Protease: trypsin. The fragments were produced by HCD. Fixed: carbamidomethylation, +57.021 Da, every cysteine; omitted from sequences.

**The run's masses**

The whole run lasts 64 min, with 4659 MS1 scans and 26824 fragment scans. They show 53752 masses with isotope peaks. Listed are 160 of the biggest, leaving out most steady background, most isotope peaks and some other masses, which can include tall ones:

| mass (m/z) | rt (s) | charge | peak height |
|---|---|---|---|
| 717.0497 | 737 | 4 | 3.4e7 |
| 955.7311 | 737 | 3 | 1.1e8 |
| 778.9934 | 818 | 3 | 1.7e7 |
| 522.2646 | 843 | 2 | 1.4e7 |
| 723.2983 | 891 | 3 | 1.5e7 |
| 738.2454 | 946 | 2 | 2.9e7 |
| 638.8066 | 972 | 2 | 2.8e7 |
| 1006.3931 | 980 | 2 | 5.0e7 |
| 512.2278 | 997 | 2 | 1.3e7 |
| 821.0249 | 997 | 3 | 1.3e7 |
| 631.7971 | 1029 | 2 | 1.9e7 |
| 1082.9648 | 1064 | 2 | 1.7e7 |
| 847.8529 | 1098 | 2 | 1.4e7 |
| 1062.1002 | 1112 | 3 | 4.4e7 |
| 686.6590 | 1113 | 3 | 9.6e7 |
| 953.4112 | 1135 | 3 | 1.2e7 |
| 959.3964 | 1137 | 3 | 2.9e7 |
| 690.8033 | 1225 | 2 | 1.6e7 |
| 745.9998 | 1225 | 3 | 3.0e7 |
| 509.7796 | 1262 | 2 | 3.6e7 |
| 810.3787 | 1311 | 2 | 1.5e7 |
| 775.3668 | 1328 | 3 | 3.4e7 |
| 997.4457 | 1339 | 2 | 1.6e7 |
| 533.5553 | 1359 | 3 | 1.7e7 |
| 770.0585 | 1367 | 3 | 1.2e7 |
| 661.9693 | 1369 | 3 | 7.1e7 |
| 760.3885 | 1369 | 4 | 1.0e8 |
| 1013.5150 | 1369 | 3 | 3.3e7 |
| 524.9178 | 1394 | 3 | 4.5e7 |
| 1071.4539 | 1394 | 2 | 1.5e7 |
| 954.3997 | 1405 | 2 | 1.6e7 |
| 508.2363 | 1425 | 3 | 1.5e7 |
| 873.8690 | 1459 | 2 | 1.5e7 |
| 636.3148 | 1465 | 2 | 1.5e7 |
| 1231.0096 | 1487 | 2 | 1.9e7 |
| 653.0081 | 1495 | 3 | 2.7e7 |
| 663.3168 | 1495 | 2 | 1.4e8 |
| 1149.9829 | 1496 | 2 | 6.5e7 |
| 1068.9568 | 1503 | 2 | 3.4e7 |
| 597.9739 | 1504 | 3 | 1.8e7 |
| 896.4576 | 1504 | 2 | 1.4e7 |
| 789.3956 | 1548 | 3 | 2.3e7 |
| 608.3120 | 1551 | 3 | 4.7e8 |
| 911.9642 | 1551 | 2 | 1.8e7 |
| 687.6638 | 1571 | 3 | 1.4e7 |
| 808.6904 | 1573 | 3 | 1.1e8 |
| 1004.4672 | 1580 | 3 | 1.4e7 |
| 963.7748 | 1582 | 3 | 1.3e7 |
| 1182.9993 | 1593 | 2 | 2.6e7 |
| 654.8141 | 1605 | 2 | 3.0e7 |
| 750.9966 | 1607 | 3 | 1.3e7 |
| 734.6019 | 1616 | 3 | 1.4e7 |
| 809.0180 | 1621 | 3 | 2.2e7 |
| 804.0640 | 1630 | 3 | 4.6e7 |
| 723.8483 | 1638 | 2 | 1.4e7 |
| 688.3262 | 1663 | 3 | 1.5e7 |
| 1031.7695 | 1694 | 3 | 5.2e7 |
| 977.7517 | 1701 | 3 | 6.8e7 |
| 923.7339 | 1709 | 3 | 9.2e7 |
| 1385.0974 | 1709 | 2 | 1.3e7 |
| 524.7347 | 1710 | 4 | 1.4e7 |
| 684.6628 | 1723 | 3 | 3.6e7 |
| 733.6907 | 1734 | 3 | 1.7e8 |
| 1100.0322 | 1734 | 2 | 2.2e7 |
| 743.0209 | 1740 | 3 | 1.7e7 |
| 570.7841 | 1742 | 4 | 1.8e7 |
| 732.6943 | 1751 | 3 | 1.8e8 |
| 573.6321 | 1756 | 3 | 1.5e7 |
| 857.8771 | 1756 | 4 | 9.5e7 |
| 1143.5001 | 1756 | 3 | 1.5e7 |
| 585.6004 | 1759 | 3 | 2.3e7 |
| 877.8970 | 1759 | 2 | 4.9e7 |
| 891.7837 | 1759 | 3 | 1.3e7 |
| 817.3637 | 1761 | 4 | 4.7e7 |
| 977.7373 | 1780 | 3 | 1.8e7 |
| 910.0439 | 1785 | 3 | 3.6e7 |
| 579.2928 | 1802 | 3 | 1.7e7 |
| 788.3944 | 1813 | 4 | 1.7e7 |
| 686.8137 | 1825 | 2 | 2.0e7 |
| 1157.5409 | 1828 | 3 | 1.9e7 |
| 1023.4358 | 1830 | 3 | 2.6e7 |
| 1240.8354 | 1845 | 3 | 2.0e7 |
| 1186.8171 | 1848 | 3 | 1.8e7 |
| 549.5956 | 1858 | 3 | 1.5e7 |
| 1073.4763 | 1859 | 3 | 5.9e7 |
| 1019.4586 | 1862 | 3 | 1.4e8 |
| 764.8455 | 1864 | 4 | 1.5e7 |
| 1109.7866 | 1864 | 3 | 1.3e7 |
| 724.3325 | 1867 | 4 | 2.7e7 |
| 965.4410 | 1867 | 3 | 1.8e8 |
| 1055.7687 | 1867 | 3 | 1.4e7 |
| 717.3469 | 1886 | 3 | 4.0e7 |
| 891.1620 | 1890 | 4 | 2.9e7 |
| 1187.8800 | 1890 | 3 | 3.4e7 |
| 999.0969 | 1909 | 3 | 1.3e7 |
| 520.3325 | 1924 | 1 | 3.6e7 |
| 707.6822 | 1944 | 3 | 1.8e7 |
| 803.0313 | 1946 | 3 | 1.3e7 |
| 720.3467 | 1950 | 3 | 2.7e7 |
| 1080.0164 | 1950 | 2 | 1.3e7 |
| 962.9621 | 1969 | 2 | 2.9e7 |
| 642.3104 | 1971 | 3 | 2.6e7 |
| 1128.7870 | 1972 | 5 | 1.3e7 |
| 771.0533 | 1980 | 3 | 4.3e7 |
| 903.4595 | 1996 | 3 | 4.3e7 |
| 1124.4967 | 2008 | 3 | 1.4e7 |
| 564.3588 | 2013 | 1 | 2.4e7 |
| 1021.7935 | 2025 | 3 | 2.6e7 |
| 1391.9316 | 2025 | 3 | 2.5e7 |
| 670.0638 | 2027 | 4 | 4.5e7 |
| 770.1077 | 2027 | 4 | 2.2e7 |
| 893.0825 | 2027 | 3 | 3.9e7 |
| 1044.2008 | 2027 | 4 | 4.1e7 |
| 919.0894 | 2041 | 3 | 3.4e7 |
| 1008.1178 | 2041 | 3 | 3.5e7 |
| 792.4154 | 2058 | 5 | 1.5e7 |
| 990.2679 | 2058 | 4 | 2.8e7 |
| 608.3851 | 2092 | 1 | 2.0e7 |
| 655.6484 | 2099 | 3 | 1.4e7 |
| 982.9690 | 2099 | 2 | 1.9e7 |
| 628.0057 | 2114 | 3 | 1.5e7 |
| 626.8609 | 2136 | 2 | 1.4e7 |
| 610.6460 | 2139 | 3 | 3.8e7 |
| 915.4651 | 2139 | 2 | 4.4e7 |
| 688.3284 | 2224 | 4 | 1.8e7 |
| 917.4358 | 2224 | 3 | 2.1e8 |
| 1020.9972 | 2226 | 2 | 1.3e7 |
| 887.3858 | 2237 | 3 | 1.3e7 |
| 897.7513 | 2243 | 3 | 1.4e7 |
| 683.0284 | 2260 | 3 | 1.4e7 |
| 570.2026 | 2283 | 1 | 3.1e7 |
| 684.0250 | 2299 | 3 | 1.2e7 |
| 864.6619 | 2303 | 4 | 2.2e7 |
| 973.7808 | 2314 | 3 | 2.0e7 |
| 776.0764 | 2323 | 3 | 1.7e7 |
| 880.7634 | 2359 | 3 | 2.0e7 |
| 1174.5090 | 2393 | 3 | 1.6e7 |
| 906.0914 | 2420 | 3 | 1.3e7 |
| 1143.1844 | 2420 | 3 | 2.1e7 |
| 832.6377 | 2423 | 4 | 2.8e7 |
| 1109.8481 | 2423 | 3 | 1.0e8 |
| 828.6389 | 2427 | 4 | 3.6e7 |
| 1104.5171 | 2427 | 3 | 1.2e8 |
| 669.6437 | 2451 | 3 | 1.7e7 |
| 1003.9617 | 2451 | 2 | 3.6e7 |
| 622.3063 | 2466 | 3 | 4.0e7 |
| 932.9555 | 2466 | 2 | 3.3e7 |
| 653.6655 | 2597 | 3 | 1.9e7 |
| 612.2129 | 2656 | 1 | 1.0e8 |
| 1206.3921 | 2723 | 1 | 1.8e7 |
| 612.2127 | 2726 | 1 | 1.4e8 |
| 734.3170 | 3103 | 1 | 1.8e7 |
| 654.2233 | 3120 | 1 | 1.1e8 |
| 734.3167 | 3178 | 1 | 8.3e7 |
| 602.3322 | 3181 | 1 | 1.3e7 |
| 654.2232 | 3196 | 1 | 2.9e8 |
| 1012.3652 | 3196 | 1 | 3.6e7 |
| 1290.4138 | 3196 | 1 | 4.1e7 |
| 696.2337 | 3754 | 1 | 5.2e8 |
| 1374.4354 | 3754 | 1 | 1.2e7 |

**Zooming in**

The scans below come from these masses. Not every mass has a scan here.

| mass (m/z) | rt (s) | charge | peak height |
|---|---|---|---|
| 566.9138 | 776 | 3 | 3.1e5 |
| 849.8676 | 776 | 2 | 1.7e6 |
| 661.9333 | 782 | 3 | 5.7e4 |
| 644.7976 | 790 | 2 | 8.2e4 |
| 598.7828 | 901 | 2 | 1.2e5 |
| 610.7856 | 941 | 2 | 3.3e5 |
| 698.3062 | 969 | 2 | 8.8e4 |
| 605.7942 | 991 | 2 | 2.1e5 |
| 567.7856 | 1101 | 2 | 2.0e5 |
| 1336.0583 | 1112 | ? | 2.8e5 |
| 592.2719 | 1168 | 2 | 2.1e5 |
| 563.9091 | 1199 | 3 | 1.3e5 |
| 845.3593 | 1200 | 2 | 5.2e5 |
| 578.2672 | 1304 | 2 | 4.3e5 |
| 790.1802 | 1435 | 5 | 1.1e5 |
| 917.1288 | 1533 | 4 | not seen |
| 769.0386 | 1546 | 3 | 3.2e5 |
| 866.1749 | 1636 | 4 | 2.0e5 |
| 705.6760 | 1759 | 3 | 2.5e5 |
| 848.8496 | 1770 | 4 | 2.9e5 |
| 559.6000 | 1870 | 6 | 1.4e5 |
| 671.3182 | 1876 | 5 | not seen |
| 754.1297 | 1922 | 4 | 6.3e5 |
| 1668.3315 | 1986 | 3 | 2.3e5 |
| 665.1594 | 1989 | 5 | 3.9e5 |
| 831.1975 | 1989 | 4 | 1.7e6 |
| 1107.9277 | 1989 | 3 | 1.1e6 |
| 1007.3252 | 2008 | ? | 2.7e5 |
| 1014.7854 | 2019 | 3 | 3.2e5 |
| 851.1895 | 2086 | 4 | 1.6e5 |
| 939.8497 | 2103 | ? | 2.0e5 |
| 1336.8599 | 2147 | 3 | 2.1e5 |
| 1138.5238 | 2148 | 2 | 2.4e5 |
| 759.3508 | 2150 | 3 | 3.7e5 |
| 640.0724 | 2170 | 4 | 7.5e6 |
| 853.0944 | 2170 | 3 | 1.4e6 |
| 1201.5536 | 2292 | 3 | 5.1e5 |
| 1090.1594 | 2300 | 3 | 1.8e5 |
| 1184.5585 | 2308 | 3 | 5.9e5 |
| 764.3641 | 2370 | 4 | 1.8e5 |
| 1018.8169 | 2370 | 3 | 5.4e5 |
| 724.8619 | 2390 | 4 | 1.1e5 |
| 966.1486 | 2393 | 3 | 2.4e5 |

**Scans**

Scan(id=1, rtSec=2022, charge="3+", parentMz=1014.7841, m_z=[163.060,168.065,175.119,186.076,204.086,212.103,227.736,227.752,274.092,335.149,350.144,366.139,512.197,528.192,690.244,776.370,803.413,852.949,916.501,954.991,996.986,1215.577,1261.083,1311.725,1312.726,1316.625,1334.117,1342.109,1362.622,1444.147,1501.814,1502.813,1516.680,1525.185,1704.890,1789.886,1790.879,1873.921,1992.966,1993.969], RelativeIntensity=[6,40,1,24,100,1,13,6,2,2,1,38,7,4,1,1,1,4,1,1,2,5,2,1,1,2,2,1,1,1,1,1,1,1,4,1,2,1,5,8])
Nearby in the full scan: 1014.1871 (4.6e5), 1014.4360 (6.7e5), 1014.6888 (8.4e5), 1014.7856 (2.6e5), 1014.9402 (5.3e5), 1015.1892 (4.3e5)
Peak assignments: 168.07 = oxonium HexNAc-2H2O; 175.12 = y1; 186.08 = oxonium HexNAc-H2O; 204.09 = oxonium HexNAc; 366.14 = oxonium HexHexNAc; 528.19 = oxonium Hex2HexNAc; 803.41 = y6; 852.95 = Y1^2; 916.50 = y7; 1501.81 = Y0; 1502.81 = Y0+i; 1704.89 = Y1
Matches: {"VLNSTAISLQWNR plus an N-glycan near 1541 Da; its composition is open": "90%"}

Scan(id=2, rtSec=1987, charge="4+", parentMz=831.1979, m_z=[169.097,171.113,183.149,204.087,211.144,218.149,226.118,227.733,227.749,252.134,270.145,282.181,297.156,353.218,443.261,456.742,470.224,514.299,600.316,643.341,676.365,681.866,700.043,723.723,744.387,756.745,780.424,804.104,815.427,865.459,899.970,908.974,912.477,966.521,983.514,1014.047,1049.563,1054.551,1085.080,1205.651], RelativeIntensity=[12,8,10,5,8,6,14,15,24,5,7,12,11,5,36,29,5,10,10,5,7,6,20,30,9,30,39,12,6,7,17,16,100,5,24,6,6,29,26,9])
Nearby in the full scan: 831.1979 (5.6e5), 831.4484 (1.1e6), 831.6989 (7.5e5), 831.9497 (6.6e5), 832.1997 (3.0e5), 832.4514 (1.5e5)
Peak assignments: 169.10 = int PA; 171.11 = int AV; 183.15 = int PL-28; 211.14 = int PL; 218.15 = y2; 226.12 = int PQ; 252.13 = int PAT-18; 270.15 = int PAT; 282.18 = int PLA; 297.16 = int APQ; 353.22 = int PLAA; 443.26 = y4; 456.74 = y9^2; 470.22 = int PATEA; 514.30 = y5; 643.34 = y6; 681.87 = b14^2; 744.39 = y7; 815.43 = y8; 865.46 = b19^2; 899.97 = b20-18^2; 908.97 = b20^2; 912.48 = y9; 966.52 = b10; 983.51 = y10; 1014.05 = b22^2; 1049.56 = b23^2; 1054.55 = y11; 1085.08 = b24^2; 1205.65 = b27^2
Matches: {"VPATSKPSPTPTPTPAGAASPLAAVAAPATEAPQAK": "90%"}

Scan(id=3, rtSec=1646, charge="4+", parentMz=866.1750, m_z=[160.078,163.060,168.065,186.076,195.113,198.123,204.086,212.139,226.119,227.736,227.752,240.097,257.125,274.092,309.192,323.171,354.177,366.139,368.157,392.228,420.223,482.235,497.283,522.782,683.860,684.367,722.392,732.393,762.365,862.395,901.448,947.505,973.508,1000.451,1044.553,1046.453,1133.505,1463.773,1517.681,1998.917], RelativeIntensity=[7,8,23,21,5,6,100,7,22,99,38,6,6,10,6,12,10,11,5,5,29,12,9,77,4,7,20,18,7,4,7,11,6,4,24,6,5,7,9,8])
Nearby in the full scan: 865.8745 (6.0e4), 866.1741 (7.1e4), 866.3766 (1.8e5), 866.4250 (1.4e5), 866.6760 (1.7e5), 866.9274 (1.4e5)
Peak assignments: 323.17 = int QPP; 354.18 = int QQP; 420.22 = int QPPP; 482.24 = int QQQP; 497.28 = y4; 522.78 = y9^2; 683.86 = y12^2; 684.37 = y12^2+i; 722.39 = y6; 732.39 = y13^2; 947.51 = y8; 1044.55 = y9; 1133.51 = b10; 1463.77 = y13; 1517.68 = b13; 1998.92 = b17
Matches: {"MTPSGFQQQQQQQPQQQPPPQPPQPQPQPR": "90%"}

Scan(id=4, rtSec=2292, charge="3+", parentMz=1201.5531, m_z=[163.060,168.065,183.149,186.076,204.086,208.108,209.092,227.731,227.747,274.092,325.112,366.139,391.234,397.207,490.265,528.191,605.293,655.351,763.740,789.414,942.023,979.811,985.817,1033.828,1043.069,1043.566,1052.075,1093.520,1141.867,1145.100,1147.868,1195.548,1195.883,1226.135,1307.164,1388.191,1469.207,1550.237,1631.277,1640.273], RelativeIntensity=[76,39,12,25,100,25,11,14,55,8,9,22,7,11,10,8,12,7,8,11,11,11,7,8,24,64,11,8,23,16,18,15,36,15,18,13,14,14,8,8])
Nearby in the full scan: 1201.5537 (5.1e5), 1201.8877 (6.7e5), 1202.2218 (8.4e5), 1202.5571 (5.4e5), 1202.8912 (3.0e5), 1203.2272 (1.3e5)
Peak assignments: none made
Matches: unassigned

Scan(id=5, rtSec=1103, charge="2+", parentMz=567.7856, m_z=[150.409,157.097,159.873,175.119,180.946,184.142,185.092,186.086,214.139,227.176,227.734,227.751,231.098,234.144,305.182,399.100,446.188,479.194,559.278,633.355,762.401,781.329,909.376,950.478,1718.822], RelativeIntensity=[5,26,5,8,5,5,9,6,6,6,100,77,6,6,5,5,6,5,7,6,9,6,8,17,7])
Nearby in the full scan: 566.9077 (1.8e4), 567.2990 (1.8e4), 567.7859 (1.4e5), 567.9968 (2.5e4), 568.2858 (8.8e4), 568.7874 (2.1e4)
Peak assignments: 157.10 = a2; 185.09 = b2; 234.14 = y2; 305.18 = y3; 446.19 = int TESQ; 559.28 = parent-17^2; 633.36 = y6; 762.40 = y7; 950.48 = y9
Matches: {"SPSTESQLASK": "99%"}

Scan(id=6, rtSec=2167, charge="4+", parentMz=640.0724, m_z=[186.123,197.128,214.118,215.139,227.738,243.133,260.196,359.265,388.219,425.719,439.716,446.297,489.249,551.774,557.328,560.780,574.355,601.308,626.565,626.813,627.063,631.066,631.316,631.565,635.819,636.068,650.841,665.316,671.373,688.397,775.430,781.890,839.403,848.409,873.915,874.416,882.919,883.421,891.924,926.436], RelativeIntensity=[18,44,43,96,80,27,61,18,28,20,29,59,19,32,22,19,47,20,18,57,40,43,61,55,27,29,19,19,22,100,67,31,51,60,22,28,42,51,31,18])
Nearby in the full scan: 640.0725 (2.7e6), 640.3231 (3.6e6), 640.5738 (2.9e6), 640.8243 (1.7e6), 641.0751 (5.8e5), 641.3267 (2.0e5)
Peak assignments: 186.12 = int VN-28; 214.12 = int VN; 215.14 = a2; 243.13 = b2; 260.20 = y2; 359.27 = y3; 388.22 = y7^2; 446.30 = y4; 489.25 = y9^2; 551.77 = b10-18^2; 557.33 = y5-17; 560.78 = b10^2; 574.36 = y5; 601.31 = b11-18^2; 635.82 = parent-17^4; 636.07 = parent-17^4+i; 650.84 = b12-18^2; 671.37 = y6-17; 688.40 = y6; 775.43 = y7; 781.89 = b14-18^2; 839.40 = b15-18^2; 848.41 = b15^2; 882.92 = b16-18^2; 883.42 = b16-18^2+i; 891.92 = b16^2; 926.44 = b17-18^2
Matches: {"EIVNVGHSFHVVFDDSSNQSVLK": "90%"}

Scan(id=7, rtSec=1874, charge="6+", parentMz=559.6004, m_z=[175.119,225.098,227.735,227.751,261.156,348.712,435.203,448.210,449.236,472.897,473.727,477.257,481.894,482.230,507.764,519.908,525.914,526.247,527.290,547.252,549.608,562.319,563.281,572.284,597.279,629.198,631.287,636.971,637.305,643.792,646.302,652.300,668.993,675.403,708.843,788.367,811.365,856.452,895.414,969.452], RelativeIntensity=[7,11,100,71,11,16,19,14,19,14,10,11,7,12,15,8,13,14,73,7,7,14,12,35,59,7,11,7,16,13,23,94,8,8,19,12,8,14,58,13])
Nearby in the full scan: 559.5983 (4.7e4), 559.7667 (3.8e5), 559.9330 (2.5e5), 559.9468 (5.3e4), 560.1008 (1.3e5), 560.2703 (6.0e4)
Peak assignments: 225.10 = int SH; 261.16 = y3; 435.20 = y12^3; 449.24 = y5; 472.90 = y13^3; 507.76 = y10^2; 525.91 = b15^3; 526.25 = b15^3+i; 562.32 = y6; 563.28 = y11-18^2; 572.28 = y11^2; 597.28 = b17^3; 631.29 = b12^2; 643.79 = y12-17^2; 646.30 = b18^3; 652.30 = y12^2; 675.40 = y7; 708.84 = y13^2; 788.37 = b15^2; 895.41 = b17^2
Matches: {"APSHIYSGHSSHVTNVDFLCEDSHLISTGGK": "90%"}

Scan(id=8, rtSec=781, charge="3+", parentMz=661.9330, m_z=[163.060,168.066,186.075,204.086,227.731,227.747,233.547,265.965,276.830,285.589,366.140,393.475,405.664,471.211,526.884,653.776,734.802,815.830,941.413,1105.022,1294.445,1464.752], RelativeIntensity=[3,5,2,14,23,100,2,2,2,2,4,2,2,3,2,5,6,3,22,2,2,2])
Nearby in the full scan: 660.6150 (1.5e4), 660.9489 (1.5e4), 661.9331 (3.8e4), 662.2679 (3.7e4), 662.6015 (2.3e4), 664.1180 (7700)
Peak assignments: 941.41 = b9
Matches: {"MTSFSTSAQCSTSDSACR": "60%"}

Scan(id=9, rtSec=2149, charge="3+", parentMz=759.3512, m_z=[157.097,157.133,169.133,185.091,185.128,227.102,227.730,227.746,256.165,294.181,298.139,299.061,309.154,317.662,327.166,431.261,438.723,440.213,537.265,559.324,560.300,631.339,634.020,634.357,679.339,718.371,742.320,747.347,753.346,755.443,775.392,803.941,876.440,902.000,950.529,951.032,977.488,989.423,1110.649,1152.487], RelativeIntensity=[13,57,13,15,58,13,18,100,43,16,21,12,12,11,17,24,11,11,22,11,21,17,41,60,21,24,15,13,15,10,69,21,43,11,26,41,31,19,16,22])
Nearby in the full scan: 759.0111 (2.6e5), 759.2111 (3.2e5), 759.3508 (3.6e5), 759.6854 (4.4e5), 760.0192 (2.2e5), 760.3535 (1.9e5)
Peak assignments: 157.13 = a2; 185.13 = b2; 256.17 = b3; 431.26 = y4; 438.72 = y9^2; 560.30 = y5; 631.34 = y6; 718.37 = y7; 753.35 = parent-18^3; 775.39 = y8; 876.44 = y9; 977.49 = y10; 989.42 = b9; 1152.49 = b10
Matches: {"ALALDSCEEYFTTGSAEGNIK": "99%"}

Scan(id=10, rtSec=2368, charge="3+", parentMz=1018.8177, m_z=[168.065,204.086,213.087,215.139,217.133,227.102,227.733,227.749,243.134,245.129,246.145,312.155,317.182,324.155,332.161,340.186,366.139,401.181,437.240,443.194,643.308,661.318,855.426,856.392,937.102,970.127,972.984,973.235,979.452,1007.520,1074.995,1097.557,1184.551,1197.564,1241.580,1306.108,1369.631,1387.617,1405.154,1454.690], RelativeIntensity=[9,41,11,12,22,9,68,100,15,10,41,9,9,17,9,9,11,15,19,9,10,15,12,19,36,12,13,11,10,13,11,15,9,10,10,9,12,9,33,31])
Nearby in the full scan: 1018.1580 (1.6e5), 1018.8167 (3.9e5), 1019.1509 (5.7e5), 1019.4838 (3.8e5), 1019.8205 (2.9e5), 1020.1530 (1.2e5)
Peak assignments: 215.14 = a2; 243.13 = b2; 246.15 = y2; 312.16 = int PDV; 317.18 = y3; 324.16 = int PPE; 332.16 = int PFS; 340.19 = b3; 437.24 = int PPEL; 443.19 = int PDVM; 643.31 = b6-18; 661.32 = b6; 855.43 = b8; 979.45 = y19^2; 1097.56 = b10; 1197.56 = y23^2; 1369.63 = b26^2; 1387.62 = y14; 1405.15 = b27^2; 1454.69 = b28^2
Matches: {"IEPFSSPPELPDVMKPQDSGGSANEQAVQ": "90%"}

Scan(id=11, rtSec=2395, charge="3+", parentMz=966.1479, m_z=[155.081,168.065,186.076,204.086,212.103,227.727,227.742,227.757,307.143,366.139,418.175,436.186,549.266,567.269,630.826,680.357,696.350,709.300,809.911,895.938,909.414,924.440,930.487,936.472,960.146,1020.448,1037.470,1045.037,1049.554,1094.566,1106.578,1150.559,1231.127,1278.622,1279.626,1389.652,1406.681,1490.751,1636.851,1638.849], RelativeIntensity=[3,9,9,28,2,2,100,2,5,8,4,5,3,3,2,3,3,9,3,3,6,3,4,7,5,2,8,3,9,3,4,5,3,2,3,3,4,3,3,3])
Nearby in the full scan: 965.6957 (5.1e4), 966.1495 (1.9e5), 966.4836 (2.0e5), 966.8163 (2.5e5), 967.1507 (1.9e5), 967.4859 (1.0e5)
Peak assignments: 155.08 = int GP; 212.10 = int GPG; 307.14 = y2; 418.18 = y3-18; 436.19 = y3; 549.27 = y4; 567.27 = b5; 630.83 = b12^2; 680.36 = b6; 696.35 = b13^2; 709.30 = y5; 809.91 = b15^2; 895.94 = y15^2; 909.41 = y7; 924.44 = y16^2; 930.49 = b17^2; 936.47 = b8; 960.15 = parent-18^3; 1020.45 = y8-17; 1037.47 = y8; 1045.04 = b19^2; 1049.55 = b9; 1094.57 = b20^2; 1106.58 = b10; 1150.56 = y9; 1231.13 = b22^2; 1278.62 = y10; 1279.63 = y10+i; 1389.65 = y11-17; 1406.68 = y11; 1490.75 = b14
Matches: {"GMQIHIQQIGPGMVQQIQTVCIECK": "99%"}

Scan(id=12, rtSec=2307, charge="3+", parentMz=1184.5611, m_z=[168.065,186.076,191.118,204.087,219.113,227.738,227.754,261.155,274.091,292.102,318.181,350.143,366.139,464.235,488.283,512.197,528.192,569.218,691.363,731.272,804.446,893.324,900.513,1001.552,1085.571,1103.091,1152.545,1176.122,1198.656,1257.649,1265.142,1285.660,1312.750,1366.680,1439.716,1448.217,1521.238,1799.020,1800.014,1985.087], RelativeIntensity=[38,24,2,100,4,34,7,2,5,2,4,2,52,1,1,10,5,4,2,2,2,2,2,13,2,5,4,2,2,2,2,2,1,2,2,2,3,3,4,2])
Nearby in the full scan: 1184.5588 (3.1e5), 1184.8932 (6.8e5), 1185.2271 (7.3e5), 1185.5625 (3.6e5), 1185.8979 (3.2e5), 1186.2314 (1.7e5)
Peak assignments: 168.07 = oxonium HexNAc-2H2O; 186.08 = oxonium HexNAc-H2O; 191.12 = a2; 204.09 = oxonium HexNAc; 219.11 = b2; 261.16 = y2; 318.18 = b3; 366.14 = oxonium HexHexNAc; 488.28 = y4; 512.20 = oxonium HexHexNAcFuc; 528.19 = oxonium Hex2HexNAc; 1001.55 = Y1^2; 1085.57 = b10; 1103.09 = Y2^2; 1176.12 = Y2+Fuc^2; 1198.66 = b11; 1265.14 = Y4^2; 1799.02 = Y0; 1800.01 = Y0+i
Matches: {"FAVLANNNLQILNINK with an N-glycan of about 1753 Da, composition not settled": "90%"}

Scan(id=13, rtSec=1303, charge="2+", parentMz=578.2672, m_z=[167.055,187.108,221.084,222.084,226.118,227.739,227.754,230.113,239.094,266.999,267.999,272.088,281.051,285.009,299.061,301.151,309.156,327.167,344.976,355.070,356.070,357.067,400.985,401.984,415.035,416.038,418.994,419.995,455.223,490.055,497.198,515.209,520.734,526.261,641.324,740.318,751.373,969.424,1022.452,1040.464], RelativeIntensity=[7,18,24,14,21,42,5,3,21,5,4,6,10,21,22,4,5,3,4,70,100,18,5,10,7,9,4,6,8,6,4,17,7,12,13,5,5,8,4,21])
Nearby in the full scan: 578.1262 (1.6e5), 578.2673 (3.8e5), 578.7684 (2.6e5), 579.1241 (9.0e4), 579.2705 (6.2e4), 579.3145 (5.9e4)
Peak assignments: 187.11 = y2; 272.09 = b3-18; 497.20 = b5-18; 515.21 = b5; 526.26 = y5-18; 641.32 = y6; 740.32 = b7; 751.37 = y7-18; 969.42 = b9; 1022.45 = b10-18; 1040.46 = b10
Matches: {"N(deam)SSPQPQTQAP": "85%"}

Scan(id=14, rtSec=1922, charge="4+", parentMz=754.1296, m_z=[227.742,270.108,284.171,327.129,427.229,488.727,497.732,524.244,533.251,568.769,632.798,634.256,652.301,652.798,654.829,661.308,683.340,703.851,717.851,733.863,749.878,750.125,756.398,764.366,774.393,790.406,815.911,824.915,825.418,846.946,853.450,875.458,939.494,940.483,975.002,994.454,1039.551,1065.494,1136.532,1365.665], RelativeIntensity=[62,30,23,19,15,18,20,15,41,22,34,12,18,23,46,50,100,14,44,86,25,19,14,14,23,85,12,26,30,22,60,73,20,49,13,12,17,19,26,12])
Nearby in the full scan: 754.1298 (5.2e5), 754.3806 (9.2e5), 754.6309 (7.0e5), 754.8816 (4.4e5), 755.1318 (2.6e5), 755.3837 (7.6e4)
Peak assignments: 270.11 = int PGD; 284.17 = y2; 327.13 = int GPGD; 427.23 = y8^2; 488.73 = b8-18^2; 497.73 = b8^2; 524.24 = b9-18^2; 533.25 = b9^2; 568.77 = b10^2; 632.80 = b11^2; 634.26 = b5-17; 652.30 = b12-18^2; 652.80 = b12-17^2; 654.83 = y13^2; 661.31 = b12^2; 683.34 = y14^2; 717.85 = b13^2; 733.86 = y15^2; 749.88 = parent-17^4; 750.13 = parent-17^4+i; 756.40 = y7; 764.37 = b6; 774.39 = b14^2; 790.41 = y16^2; 815.91 = b15-18^2; 824.92 = b15^2; 825.42 = b15^2+i; 846.95 = y17^2; 853.45 = y8; 875.46 = y18^2; 939.49 = y19^2; 940.48 = y9; 975.00 = y20^2; 994.45 = b8; 1039.55 = y10; 1065.49 = b9; 1136.53 = b10; 1365.67 = y14
Matches: {"QQHEQLTEAAQGILTGPGDVSPSASQVHK": "99%"}

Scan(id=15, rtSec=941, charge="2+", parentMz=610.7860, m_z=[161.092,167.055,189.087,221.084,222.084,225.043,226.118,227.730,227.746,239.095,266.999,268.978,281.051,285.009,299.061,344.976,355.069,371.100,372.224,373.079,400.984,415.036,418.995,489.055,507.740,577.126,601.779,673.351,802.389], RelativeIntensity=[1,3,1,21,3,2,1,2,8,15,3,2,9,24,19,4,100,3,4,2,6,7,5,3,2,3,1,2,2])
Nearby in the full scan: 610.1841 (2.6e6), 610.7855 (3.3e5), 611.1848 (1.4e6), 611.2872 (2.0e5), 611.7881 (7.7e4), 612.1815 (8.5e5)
Peak assignments: 161.09 = a2; 189.09 = b2; 372.22 = y3; 507.74 = y9-18^2; 601.78 = parent-18^2; 673.35 = y6; 802.39 = y7
Matches: {"TSTEEATEPQK": "90%"}

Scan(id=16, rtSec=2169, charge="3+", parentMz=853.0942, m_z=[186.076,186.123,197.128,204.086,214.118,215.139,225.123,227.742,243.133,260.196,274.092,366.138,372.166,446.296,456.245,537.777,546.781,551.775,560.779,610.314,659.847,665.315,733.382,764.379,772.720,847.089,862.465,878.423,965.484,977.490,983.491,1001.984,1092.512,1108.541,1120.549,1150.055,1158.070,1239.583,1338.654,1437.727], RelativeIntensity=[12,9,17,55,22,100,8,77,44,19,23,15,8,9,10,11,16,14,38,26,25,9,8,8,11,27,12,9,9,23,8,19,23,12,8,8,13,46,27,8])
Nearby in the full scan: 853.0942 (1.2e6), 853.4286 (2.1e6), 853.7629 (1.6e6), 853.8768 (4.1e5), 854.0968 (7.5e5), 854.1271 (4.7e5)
Same neutral mass as scan 6, at another charge and at about the same time. Recurring here: scan 6's b2, b10^2, y2 and y4.
Peak assignments: 186.12 = int VN-28; 214.12 = int VN; 215.14 = a2; 225.12 = b2-18; 243.13 = b2; 260.20 = y2; 372.17 = int HSF; 446.30 = y4; 456.25 = b4; 551.78 = b10-18^2; 560.78 = b10^2; 610.31 = b11^2; 659.85 = b12^2; 733.38 = b13^2; 847.09 = parent-18^3; 862.47 = y8; 965.48 = b9-18; 977.49 = y9; 983.49 = b9; 1001.98 = y18^2; 1092.51 = y10; 1108.54 = y20^2; 1120.55 = b10; 1158.07 = y21^2; 1239.58 = y11; 1338.65 = y12; 1437.73 = y13
Matches: {"EIVNVGHSFHVVFDDSSNQSVLK": "99%"}

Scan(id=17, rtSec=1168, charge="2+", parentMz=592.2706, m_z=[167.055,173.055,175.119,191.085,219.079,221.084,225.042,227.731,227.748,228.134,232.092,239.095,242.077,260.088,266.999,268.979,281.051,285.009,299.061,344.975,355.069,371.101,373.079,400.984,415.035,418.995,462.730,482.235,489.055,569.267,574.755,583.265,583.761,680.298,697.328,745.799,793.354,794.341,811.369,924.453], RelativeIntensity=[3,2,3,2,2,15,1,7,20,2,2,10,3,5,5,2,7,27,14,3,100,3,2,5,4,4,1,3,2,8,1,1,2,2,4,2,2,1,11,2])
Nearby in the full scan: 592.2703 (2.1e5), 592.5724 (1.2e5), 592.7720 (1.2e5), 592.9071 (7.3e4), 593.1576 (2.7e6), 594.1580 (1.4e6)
Peak assignments: 173.06 = b2; 175.12 = y1; 232.09 = a3; 242.08 = b3-18; 260.09 = b3; 462.73 = y8^2; 482.24 = y4; 569.27 = y5; 583.27 = parent-18^2; 583.76 = parent-17^2; 680.30 = y6-17; 697.33 = y6; 793.35 = y7-18; 794.34 = y7-17; 811.37 = y7; 924.45 = y8
Matches: {"DGSLNQSSGYR": "99%"}

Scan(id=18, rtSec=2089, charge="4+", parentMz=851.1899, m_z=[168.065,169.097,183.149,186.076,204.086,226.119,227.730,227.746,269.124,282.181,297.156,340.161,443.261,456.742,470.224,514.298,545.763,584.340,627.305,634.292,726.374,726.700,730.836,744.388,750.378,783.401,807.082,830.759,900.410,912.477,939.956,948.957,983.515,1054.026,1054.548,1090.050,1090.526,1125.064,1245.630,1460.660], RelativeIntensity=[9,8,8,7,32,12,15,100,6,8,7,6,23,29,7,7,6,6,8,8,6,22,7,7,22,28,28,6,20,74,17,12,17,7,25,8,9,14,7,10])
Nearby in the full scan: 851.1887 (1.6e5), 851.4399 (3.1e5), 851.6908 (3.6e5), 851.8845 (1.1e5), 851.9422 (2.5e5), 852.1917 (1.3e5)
Peak assignments: 226.12 = int PAG; 282.18 = int PLA; 297.16 = int APQ; 443.26 = y4; 456.74 = y9^2; 470.22 = int PATEA; 514.30 = y5; 584.34 = b6; 726.37 = y7-18; 744.39 = y7; 912.48 = y9; 939.96 = b20-18^2; 948.96 = b20^2; 983.52 = y10; 1054.03 = b22^2; 1054.55 = y11; 1125.06 = b24^2; 1245.63 = b27^2
Matches: {"VPATSKPS(ph)PTPTPTPAGAASPLAAVAAPATEAPQAK": "40%", "VPATSKPSPTPTPTPAGAAS(ph)PLAAVAAPATEAPQAK": "15%", "VPATSKPSPT(ph)PTPTPAGAASPLAAVAAPATEAPQAK": "10%", "VPATSKPSPTPT(ph)PTPAGAASPLAAVAAPATEAPQAK": "10%"}
These differ only in where the modification sits.

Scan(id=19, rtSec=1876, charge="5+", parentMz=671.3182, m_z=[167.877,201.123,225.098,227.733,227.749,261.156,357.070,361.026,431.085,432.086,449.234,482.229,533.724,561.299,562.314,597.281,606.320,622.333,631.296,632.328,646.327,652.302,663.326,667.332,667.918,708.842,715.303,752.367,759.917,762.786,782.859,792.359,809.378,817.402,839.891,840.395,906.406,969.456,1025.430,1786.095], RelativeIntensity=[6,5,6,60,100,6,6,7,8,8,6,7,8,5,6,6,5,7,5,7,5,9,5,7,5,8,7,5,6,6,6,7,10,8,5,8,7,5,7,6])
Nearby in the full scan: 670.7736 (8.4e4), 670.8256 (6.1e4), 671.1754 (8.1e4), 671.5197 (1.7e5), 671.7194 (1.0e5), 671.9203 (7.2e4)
The same neutral mass as scan 7, in a different charge state and at about the same time. Recurring here: scan 7's b12^2, b17^3, y3, y5, y6, y12^2 and y13^2.
Peak assignments: 261.16 = y3; 449.23 = y5; 562.31 = y6; 597.28 = b17^3; 631.30 = b12^2; 652.30 = y12^2; 667.92 = parent-17^5; 708.84 = y13^2; 839.89 = y15^2; 840.40 = y15^2+i
Matches: {"APSHIYSGHSSHVTNVDFLCEDSHLISTGGK": "90%"}

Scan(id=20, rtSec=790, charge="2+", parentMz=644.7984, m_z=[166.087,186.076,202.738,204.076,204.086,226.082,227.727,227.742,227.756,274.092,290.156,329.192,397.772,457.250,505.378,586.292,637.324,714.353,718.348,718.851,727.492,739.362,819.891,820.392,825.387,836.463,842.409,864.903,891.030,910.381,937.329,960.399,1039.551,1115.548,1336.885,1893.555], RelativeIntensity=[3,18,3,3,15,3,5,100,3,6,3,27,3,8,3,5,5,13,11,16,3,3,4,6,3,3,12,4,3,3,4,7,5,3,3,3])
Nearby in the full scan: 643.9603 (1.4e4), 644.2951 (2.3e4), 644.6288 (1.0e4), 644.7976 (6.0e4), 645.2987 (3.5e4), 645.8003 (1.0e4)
Peak assignments: 329.19 = y3; 457.25 = y4; 586.29 = y5; 714.35 = y6; 825.39 = y7-17; 842.41 = y7; 960.40 = b9
Matches: {"SSSGQQQEQPGR": "90%"}

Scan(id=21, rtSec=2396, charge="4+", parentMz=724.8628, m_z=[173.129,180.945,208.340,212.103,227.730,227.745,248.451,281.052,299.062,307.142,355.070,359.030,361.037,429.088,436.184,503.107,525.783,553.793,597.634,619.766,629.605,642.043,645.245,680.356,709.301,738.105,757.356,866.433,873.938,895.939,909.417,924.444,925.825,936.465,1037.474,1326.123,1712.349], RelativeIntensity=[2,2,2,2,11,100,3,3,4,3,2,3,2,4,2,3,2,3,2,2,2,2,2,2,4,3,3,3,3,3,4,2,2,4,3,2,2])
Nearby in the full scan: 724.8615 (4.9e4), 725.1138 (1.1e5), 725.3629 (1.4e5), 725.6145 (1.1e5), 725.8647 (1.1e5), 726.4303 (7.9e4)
Same neutral mass as scan 11, in a different charge state and at about the same time. Recurring here: that scan's b8, y2, y3, y5, y7, y8, y15^2 and y16^2.
Peak assignments: 307.14 = y2; 436.18 = y3; 553.79 = b10^2; 680.36 = b6; 709.30 = y5; 873.94 = b16^2; 895.94 = y15^2; 909.42 = y7; 924.44 = y16^2; 936.47 = b8; 1037.47 = y8
Matches: {"GMQIHIQQIGPGMVQQIQTVCIECK": "90%"}

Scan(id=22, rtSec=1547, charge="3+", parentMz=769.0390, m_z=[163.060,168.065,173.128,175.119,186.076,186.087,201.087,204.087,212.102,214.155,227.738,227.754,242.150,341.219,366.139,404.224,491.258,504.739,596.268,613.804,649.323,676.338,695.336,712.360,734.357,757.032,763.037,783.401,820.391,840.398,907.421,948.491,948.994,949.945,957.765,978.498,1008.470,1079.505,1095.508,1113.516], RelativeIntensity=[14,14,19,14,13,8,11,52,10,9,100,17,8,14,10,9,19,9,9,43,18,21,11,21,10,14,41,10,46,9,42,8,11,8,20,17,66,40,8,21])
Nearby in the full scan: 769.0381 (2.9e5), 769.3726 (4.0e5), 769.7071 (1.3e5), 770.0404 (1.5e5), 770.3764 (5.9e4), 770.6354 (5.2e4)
Peak assignments: 175.12 = y1; 186.09 = int GQ; 201.09 = int AE; 214.16 = a2; 242.15 = b2; 404.22 = y4; 491.26 = y5; 504.74 = y11^2; 596.27 = b6-17; 676.34 = y7; 695.34 = b7-17; 712.36 = b7; 763.04 = parent-18^3; 783.40 = b8; 820.39 = y9; 907.42 = y10; 1008.47 = y11; 1079.51 = y12; 1095.51 = b11-18; 1113.52 = b11
Matches: {"QLEGQGVAESNLATSGSGQSSAAR": "99%"}

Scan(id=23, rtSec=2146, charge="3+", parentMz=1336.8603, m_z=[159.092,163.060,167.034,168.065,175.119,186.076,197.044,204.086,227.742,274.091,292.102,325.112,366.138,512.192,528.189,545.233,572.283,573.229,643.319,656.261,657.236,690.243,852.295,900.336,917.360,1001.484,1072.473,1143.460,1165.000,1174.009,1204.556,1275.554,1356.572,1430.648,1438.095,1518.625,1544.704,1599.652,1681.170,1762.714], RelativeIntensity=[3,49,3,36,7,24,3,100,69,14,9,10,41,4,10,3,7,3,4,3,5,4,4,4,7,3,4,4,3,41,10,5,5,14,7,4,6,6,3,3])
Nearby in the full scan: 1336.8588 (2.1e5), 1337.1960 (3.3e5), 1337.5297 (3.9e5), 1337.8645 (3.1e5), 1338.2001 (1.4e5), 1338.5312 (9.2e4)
Peak assignments: 159.09 = W immonium; 168.07 = oxonium HexNAc-2H2O; 175.12 = y1; 186.08 = oxonium HexNAc-H2O; 204.09 = oxonium HexNAc; 366.14 = oxonium HexHexNAc; 528.19 = oxonium Hex2HexNAc; 545.23 = a5; 572.28 = y4; 573.23 = b5; 643.32 = y5; 656.26 = b6-18; 900.34 = b8-17; 917.36 = b8; 1001.48 = y8; 1072.47 = Y0^2; 1143.46 = b10; 1174.01 = Y1^2; 1275.55 = Y2^2; 1356.57 = Y3^2; 1518.63 = Y5^2
Matches: {"AAEDWTENPEPFNASFYR plus an N-glycan near 1865 Da; its composition is open": "90%"}

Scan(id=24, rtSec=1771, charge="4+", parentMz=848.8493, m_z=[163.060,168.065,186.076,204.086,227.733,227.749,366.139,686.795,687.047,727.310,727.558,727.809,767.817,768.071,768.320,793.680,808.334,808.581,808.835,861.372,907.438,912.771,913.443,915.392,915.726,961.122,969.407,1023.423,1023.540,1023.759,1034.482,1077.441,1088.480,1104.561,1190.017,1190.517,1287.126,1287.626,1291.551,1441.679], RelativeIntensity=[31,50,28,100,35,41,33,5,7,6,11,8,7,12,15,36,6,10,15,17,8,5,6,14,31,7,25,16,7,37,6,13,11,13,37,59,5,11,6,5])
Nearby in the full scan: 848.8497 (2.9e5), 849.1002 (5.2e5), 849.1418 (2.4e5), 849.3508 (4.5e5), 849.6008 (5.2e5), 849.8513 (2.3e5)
Peak assignments: none made
Matches: no peptide assigned

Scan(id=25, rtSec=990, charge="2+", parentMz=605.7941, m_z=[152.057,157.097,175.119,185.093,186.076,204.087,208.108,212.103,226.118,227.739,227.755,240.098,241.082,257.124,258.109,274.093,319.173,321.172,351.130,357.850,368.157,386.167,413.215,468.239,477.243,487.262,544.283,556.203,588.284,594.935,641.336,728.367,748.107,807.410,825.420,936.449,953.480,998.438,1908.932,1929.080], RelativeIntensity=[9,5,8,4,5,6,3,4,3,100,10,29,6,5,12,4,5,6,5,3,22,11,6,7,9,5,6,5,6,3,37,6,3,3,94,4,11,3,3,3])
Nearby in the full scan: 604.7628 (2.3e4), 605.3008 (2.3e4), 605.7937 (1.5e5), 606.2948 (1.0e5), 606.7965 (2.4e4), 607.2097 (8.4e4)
Peak assignments: 157.10 = int PS-28; 175.12 = y1; 185.09 = int PS; 226.12 = int QP; 240.10 = b2-18; 241.08 = b2-17; 257.12 = int QQ; 258.11 = b2; 319.17 = y3; 321.17 = y7^2; 368.16 = b3-18; 386.17 = b3; 413.22 = y9^2; 468.24 = y10-18^2; 477.24 = y10^2; 487.26 = y5; 544.28 = y6; 641.34 = y7; 728.37 = y8; 807.41 = y9-18; 825.42 = y9; 936.45 = y10-17; 953.48 = y10
Matches: {"EQQPSPGPAGSR": "99%"}

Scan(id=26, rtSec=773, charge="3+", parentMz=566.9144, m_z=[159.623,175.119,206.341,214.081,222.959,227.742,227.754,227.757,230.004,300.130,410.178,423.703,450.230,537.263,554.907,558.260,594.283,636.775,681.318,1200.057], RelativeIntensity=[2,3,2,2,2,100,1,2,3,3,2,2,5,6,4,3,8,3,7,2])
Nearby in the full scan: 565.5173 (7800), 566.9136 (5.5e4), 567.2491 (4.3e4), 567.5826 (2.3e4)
Peak assignments: 175.12 = y1; 300.13 = b5; 410.18 = b7-18; 450.23 = y4; 537.26 = y5; 594.28 = y6; 681.32 = y7
Matches: {"GGGGAGAGTGGSGSSSGSSTSR": "90%"}

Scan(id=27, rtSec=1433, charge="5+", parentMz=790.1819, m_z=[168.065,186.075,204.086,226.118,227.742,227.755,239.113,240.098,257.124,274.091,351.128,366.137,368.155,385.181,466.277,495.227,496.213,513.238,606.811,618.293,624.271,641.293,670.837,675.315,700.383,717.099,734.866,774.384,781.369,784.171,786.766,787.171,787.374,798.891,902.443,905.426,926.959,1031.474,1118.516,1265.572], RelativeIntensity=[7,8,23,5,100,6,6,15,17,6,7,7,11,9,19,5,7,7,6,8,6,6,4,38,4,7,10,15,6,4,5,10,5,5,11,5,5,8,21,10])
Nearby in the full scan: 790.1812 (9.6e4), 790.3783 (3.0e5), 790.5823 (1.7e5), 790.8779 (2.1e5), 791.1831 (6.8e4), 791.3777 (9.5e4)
Peak assignments: 466.28 = y4; 606.81 = y10^2; 670.84 = y11^2; 700.38 = y6; 734.87 = y12^2; 786.77 = parent-17^5; 798.89 = y13^2; 926.96 = y15^2
Matches: {"GLNSWQQQQQQQQQQQQQQQQQQQQQPHPPPR": "60%"}

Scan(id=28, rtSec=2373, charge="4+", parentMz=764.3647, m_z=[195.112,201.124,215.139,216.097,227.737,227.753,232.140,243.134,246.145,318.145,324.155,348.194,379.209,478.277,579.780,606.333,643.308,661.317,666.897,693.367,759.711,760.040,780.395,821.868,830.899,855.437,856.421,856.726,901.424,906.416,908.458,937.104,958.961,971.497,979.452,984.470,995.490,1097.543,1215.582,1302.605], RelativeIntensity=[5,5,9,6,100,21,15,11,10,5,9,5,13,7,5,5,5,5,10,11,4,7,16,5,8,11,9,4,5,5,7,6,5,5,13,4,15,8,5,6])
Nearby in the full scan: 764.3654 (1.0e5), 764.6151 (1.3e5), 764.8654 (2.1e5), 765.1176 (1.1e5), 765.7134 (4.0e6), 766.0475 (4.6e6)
The same neutral mass as scan 10, in a different charge state and at about the same time. Shared peaks include that scan's b2, b6, b8, b10, y2 and y19^2.
Peak assignments: 215.14 = a2; 216.10 = int GSA; 243.13 = b2; 246.15 = y2; 324.16 = int PPE; 643.31 = b6-18; 661.32 = b6; 855.44 = b8; 979.45 = y19^2; 984.47 = b9; 995.49 = b18-18^2; 1097.54 = b10
Matches: {"IEPFSSPPELPDVMKPQDSGGSANEQAVQ": "60%"}

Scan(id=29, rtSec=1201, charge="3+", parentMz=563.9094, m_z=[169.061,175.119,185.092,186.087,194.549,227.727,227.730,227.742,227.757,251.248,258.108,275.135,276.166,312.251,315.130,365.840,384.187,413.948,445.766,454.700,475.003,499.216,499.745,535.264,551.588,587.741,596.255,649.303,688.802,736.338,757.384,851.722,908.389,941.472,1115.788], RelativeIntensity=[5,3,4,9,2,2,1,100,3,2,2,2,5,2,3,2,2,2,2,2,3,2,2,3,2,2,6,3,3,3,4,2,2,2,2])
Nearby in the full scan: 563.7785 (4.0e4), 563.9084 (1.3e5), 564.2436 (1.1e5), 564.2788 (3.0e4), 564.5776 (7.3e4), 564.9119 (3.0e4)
Peak assignments: 169.06 = b2-17; 175.12 = y1; 186.09 = b2; 276.17 = y2; 315.13 = b3; 454.70 = y8^2; 499.22 = b5; 535.26 = y4; 587.74 = y11-17^2; 596.26 = y11^2; 649.30 = y5; 736.34 = y6; 908.39 = y8
Matches: {"ANEPSPGEGDSNCVTR": "99%"}

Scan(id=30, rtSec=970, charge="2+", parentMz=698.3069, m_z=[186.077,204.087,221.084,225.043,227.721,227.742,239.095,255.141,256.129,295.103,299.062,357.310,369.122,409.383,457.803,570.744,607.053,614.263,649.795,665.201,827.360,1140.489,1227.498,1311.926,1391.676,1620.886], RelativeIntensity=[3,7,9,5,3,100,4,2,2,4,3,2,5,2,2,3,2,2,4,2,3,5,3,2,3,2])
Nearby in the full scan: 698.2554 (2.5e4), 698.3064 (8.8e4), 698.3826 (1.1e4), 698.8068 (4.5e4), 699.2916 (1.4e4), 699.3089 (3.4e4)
Peak assignments: 256.13 = b3; 570.74 = y11^2; 614.26 = y12^2; 827.36 = y8; 1140.49 = y11; 1227.50 = y12
Matches: {"APSPSESSASCTSK": "60%"}

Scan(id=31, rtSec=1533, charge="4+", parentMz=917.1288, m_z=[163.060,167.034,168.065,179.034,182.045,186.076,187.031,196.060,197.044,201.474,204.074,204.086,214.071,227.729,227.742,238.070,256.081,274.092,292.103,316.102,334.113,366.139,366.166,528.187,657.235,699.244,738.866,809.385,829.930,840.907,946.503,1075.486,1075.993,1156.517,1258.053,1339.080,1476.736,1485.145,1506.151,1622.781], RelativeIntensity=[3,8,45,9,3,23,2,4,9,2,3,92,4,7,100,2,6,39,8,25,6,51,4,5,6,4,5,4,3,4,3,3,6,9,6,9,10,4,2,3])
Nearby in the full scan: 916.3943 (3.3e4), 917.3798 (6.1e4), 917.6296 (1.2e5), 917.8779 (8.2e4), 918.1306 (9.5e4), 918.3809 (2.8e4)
Peak assignments: none made
Matches: no peptide assigned

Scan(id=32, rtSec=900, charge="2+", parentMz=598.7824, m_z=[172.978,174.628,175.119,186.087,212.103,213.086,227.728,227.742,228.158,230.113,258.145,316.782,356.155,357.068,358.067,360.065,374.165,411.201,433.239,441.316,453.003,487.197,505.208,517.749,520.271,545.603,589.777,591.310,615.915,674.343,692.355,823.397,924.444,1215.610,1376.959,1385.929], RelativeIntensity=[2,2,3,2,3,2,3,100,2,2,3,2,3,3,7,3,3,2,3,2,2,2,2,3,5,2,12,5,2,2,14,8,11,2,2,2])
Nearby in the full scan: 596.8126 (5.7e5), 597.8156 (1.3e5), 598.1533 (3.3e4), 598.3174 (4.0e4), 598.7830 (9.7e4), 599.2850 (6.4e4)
Peak assignments: 258.15 = y2-17; 356.16 = b4-18; 374.17 = b4; 433.24 = y4; 487.20 = b5-18; 505.21 = b5; 517.75 = y10-18^2; 520.27 = y5; 589.78 = parent-18^2; 591.31 = y6; 674.34 = y7-18; 692.36 = y7; 823.40 = y8; 924.44 = y9
Matches: {"GSQTMTASGTQK": "99%"}

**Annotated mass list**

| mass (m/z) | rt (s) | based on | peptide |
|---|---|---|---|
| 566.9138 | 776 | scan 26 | GGGGAGAGTGGSGSSSGSSTSR |
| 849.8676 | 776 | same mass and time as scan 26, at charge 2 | GGGGAGAGTGGSGSSSGSSTSR |
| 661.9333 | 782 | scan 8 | MTSFSTSAQCSTSDSACR (uncertain) |
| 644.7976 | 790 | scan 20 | SSSGQQQEQPGR |
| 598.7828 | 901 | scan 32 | GSQTMTASGTQK |
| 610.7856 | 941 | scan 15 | TSTEEATEPQK |
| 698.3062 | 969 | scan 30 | APSPSESSASCTSK (uncertain) |
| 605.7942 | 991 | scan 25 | EQQPSPGPAGSR |
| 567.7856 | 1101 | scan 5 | SPSTESQLASK |
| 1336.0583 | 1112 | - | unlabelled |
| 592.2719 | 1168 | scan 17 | DGSLNQSSGYR |
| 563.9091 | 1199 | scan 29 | ANEPSPGEGDSNCVTR |
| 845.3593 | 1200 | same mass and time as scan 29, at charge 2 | ANEPSPGEGDSNCVTR |
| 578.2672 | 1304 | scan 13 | N(deam)SSPQPQTQAP |
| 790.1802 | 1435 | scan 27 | GLNSWQQQQQQQQQQQQQQQQQQQQQPHPPPR (uncertain) |
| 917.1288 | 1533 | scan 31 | unlabelled |
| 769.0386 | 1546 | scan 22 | QLEGQGVAESNLATSGSGQSSAAR |
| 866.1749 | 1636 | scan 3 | MTPSGFQQQQQQQPQQQPPPQPPQPQPQPR |
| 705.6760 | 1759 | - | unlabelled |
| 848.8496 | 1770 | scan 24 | unlabelled |
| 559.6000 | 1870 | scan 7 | APSHIYSGHSSHVTNVDFLCEDSHLISTGGK |
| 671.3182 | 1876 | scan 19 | APSHIYSGHSSHVTNVDFLCEDSHLISTGGK |
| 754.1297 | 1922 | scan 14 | QQHEQLTEAAQGILTGPGDVSPSASQVHK |
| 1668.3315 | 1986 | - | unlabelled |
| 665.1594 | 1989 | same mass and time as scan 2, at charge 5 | VPATSKPSPTPTPTPAGAASPLAAVAAPATEAPQAK |
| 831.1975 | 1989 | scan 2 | VPATSKPSPTPTPTPAGAASPLAAVAAPATEAPQAK |
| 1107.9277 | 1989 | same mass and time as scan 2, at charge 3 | VPATSKPSPTPTPTPAGAASPLAAVAAPATEAPQAK |
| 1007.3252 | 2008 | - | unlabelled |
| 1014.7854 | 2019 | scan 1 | VLNSTAISLQWNR plus an N-glycan near 1541 Da; its composition is open |
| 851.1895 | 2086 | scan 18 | VPATSKPS(ph)PTPTPTPAGAASPLAAVAAPATEAPQAK (only a guess) |
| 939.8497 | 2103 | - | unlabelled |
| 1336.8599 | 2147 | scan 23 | AAEDWTENPEPFNASFYR plus an N-glycan near 1865 Da; its composition is open |
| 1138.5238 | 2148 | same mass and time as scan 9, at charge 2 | ALALDSCEEYFTTGSAEGNIK |
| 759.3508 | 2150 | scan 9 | ALALDSCEEYFTTGSAEGNIK |
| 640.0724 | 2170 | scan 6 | EIVNVGHSFHVVFDDSSNQSVLK |
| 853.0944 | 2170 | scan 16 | EIVNVGHSFHVVFDDSSNQSVLK |
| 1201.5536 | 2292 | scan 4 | unlabelled |
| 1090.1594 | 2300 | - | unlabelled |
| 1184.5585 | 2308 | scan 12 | FAVLANNNLQILNINK with an N-glycan of about 1753 Da, composition not settled |
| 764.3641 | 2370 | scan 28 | IEPFSSPPELPDVMKPQDSGGSANEQAVQ (uncertain) |
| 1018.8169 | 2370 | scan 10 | IEPFSSPPELPDVMKPQDSGGSANEQAVQ |
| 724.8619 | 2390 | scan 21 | GMQIHIQQIGPGMVQQIQTVCIECK |
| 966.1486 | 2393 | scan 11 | GMQIHIQQIGPGMVQQIQTVCIECK |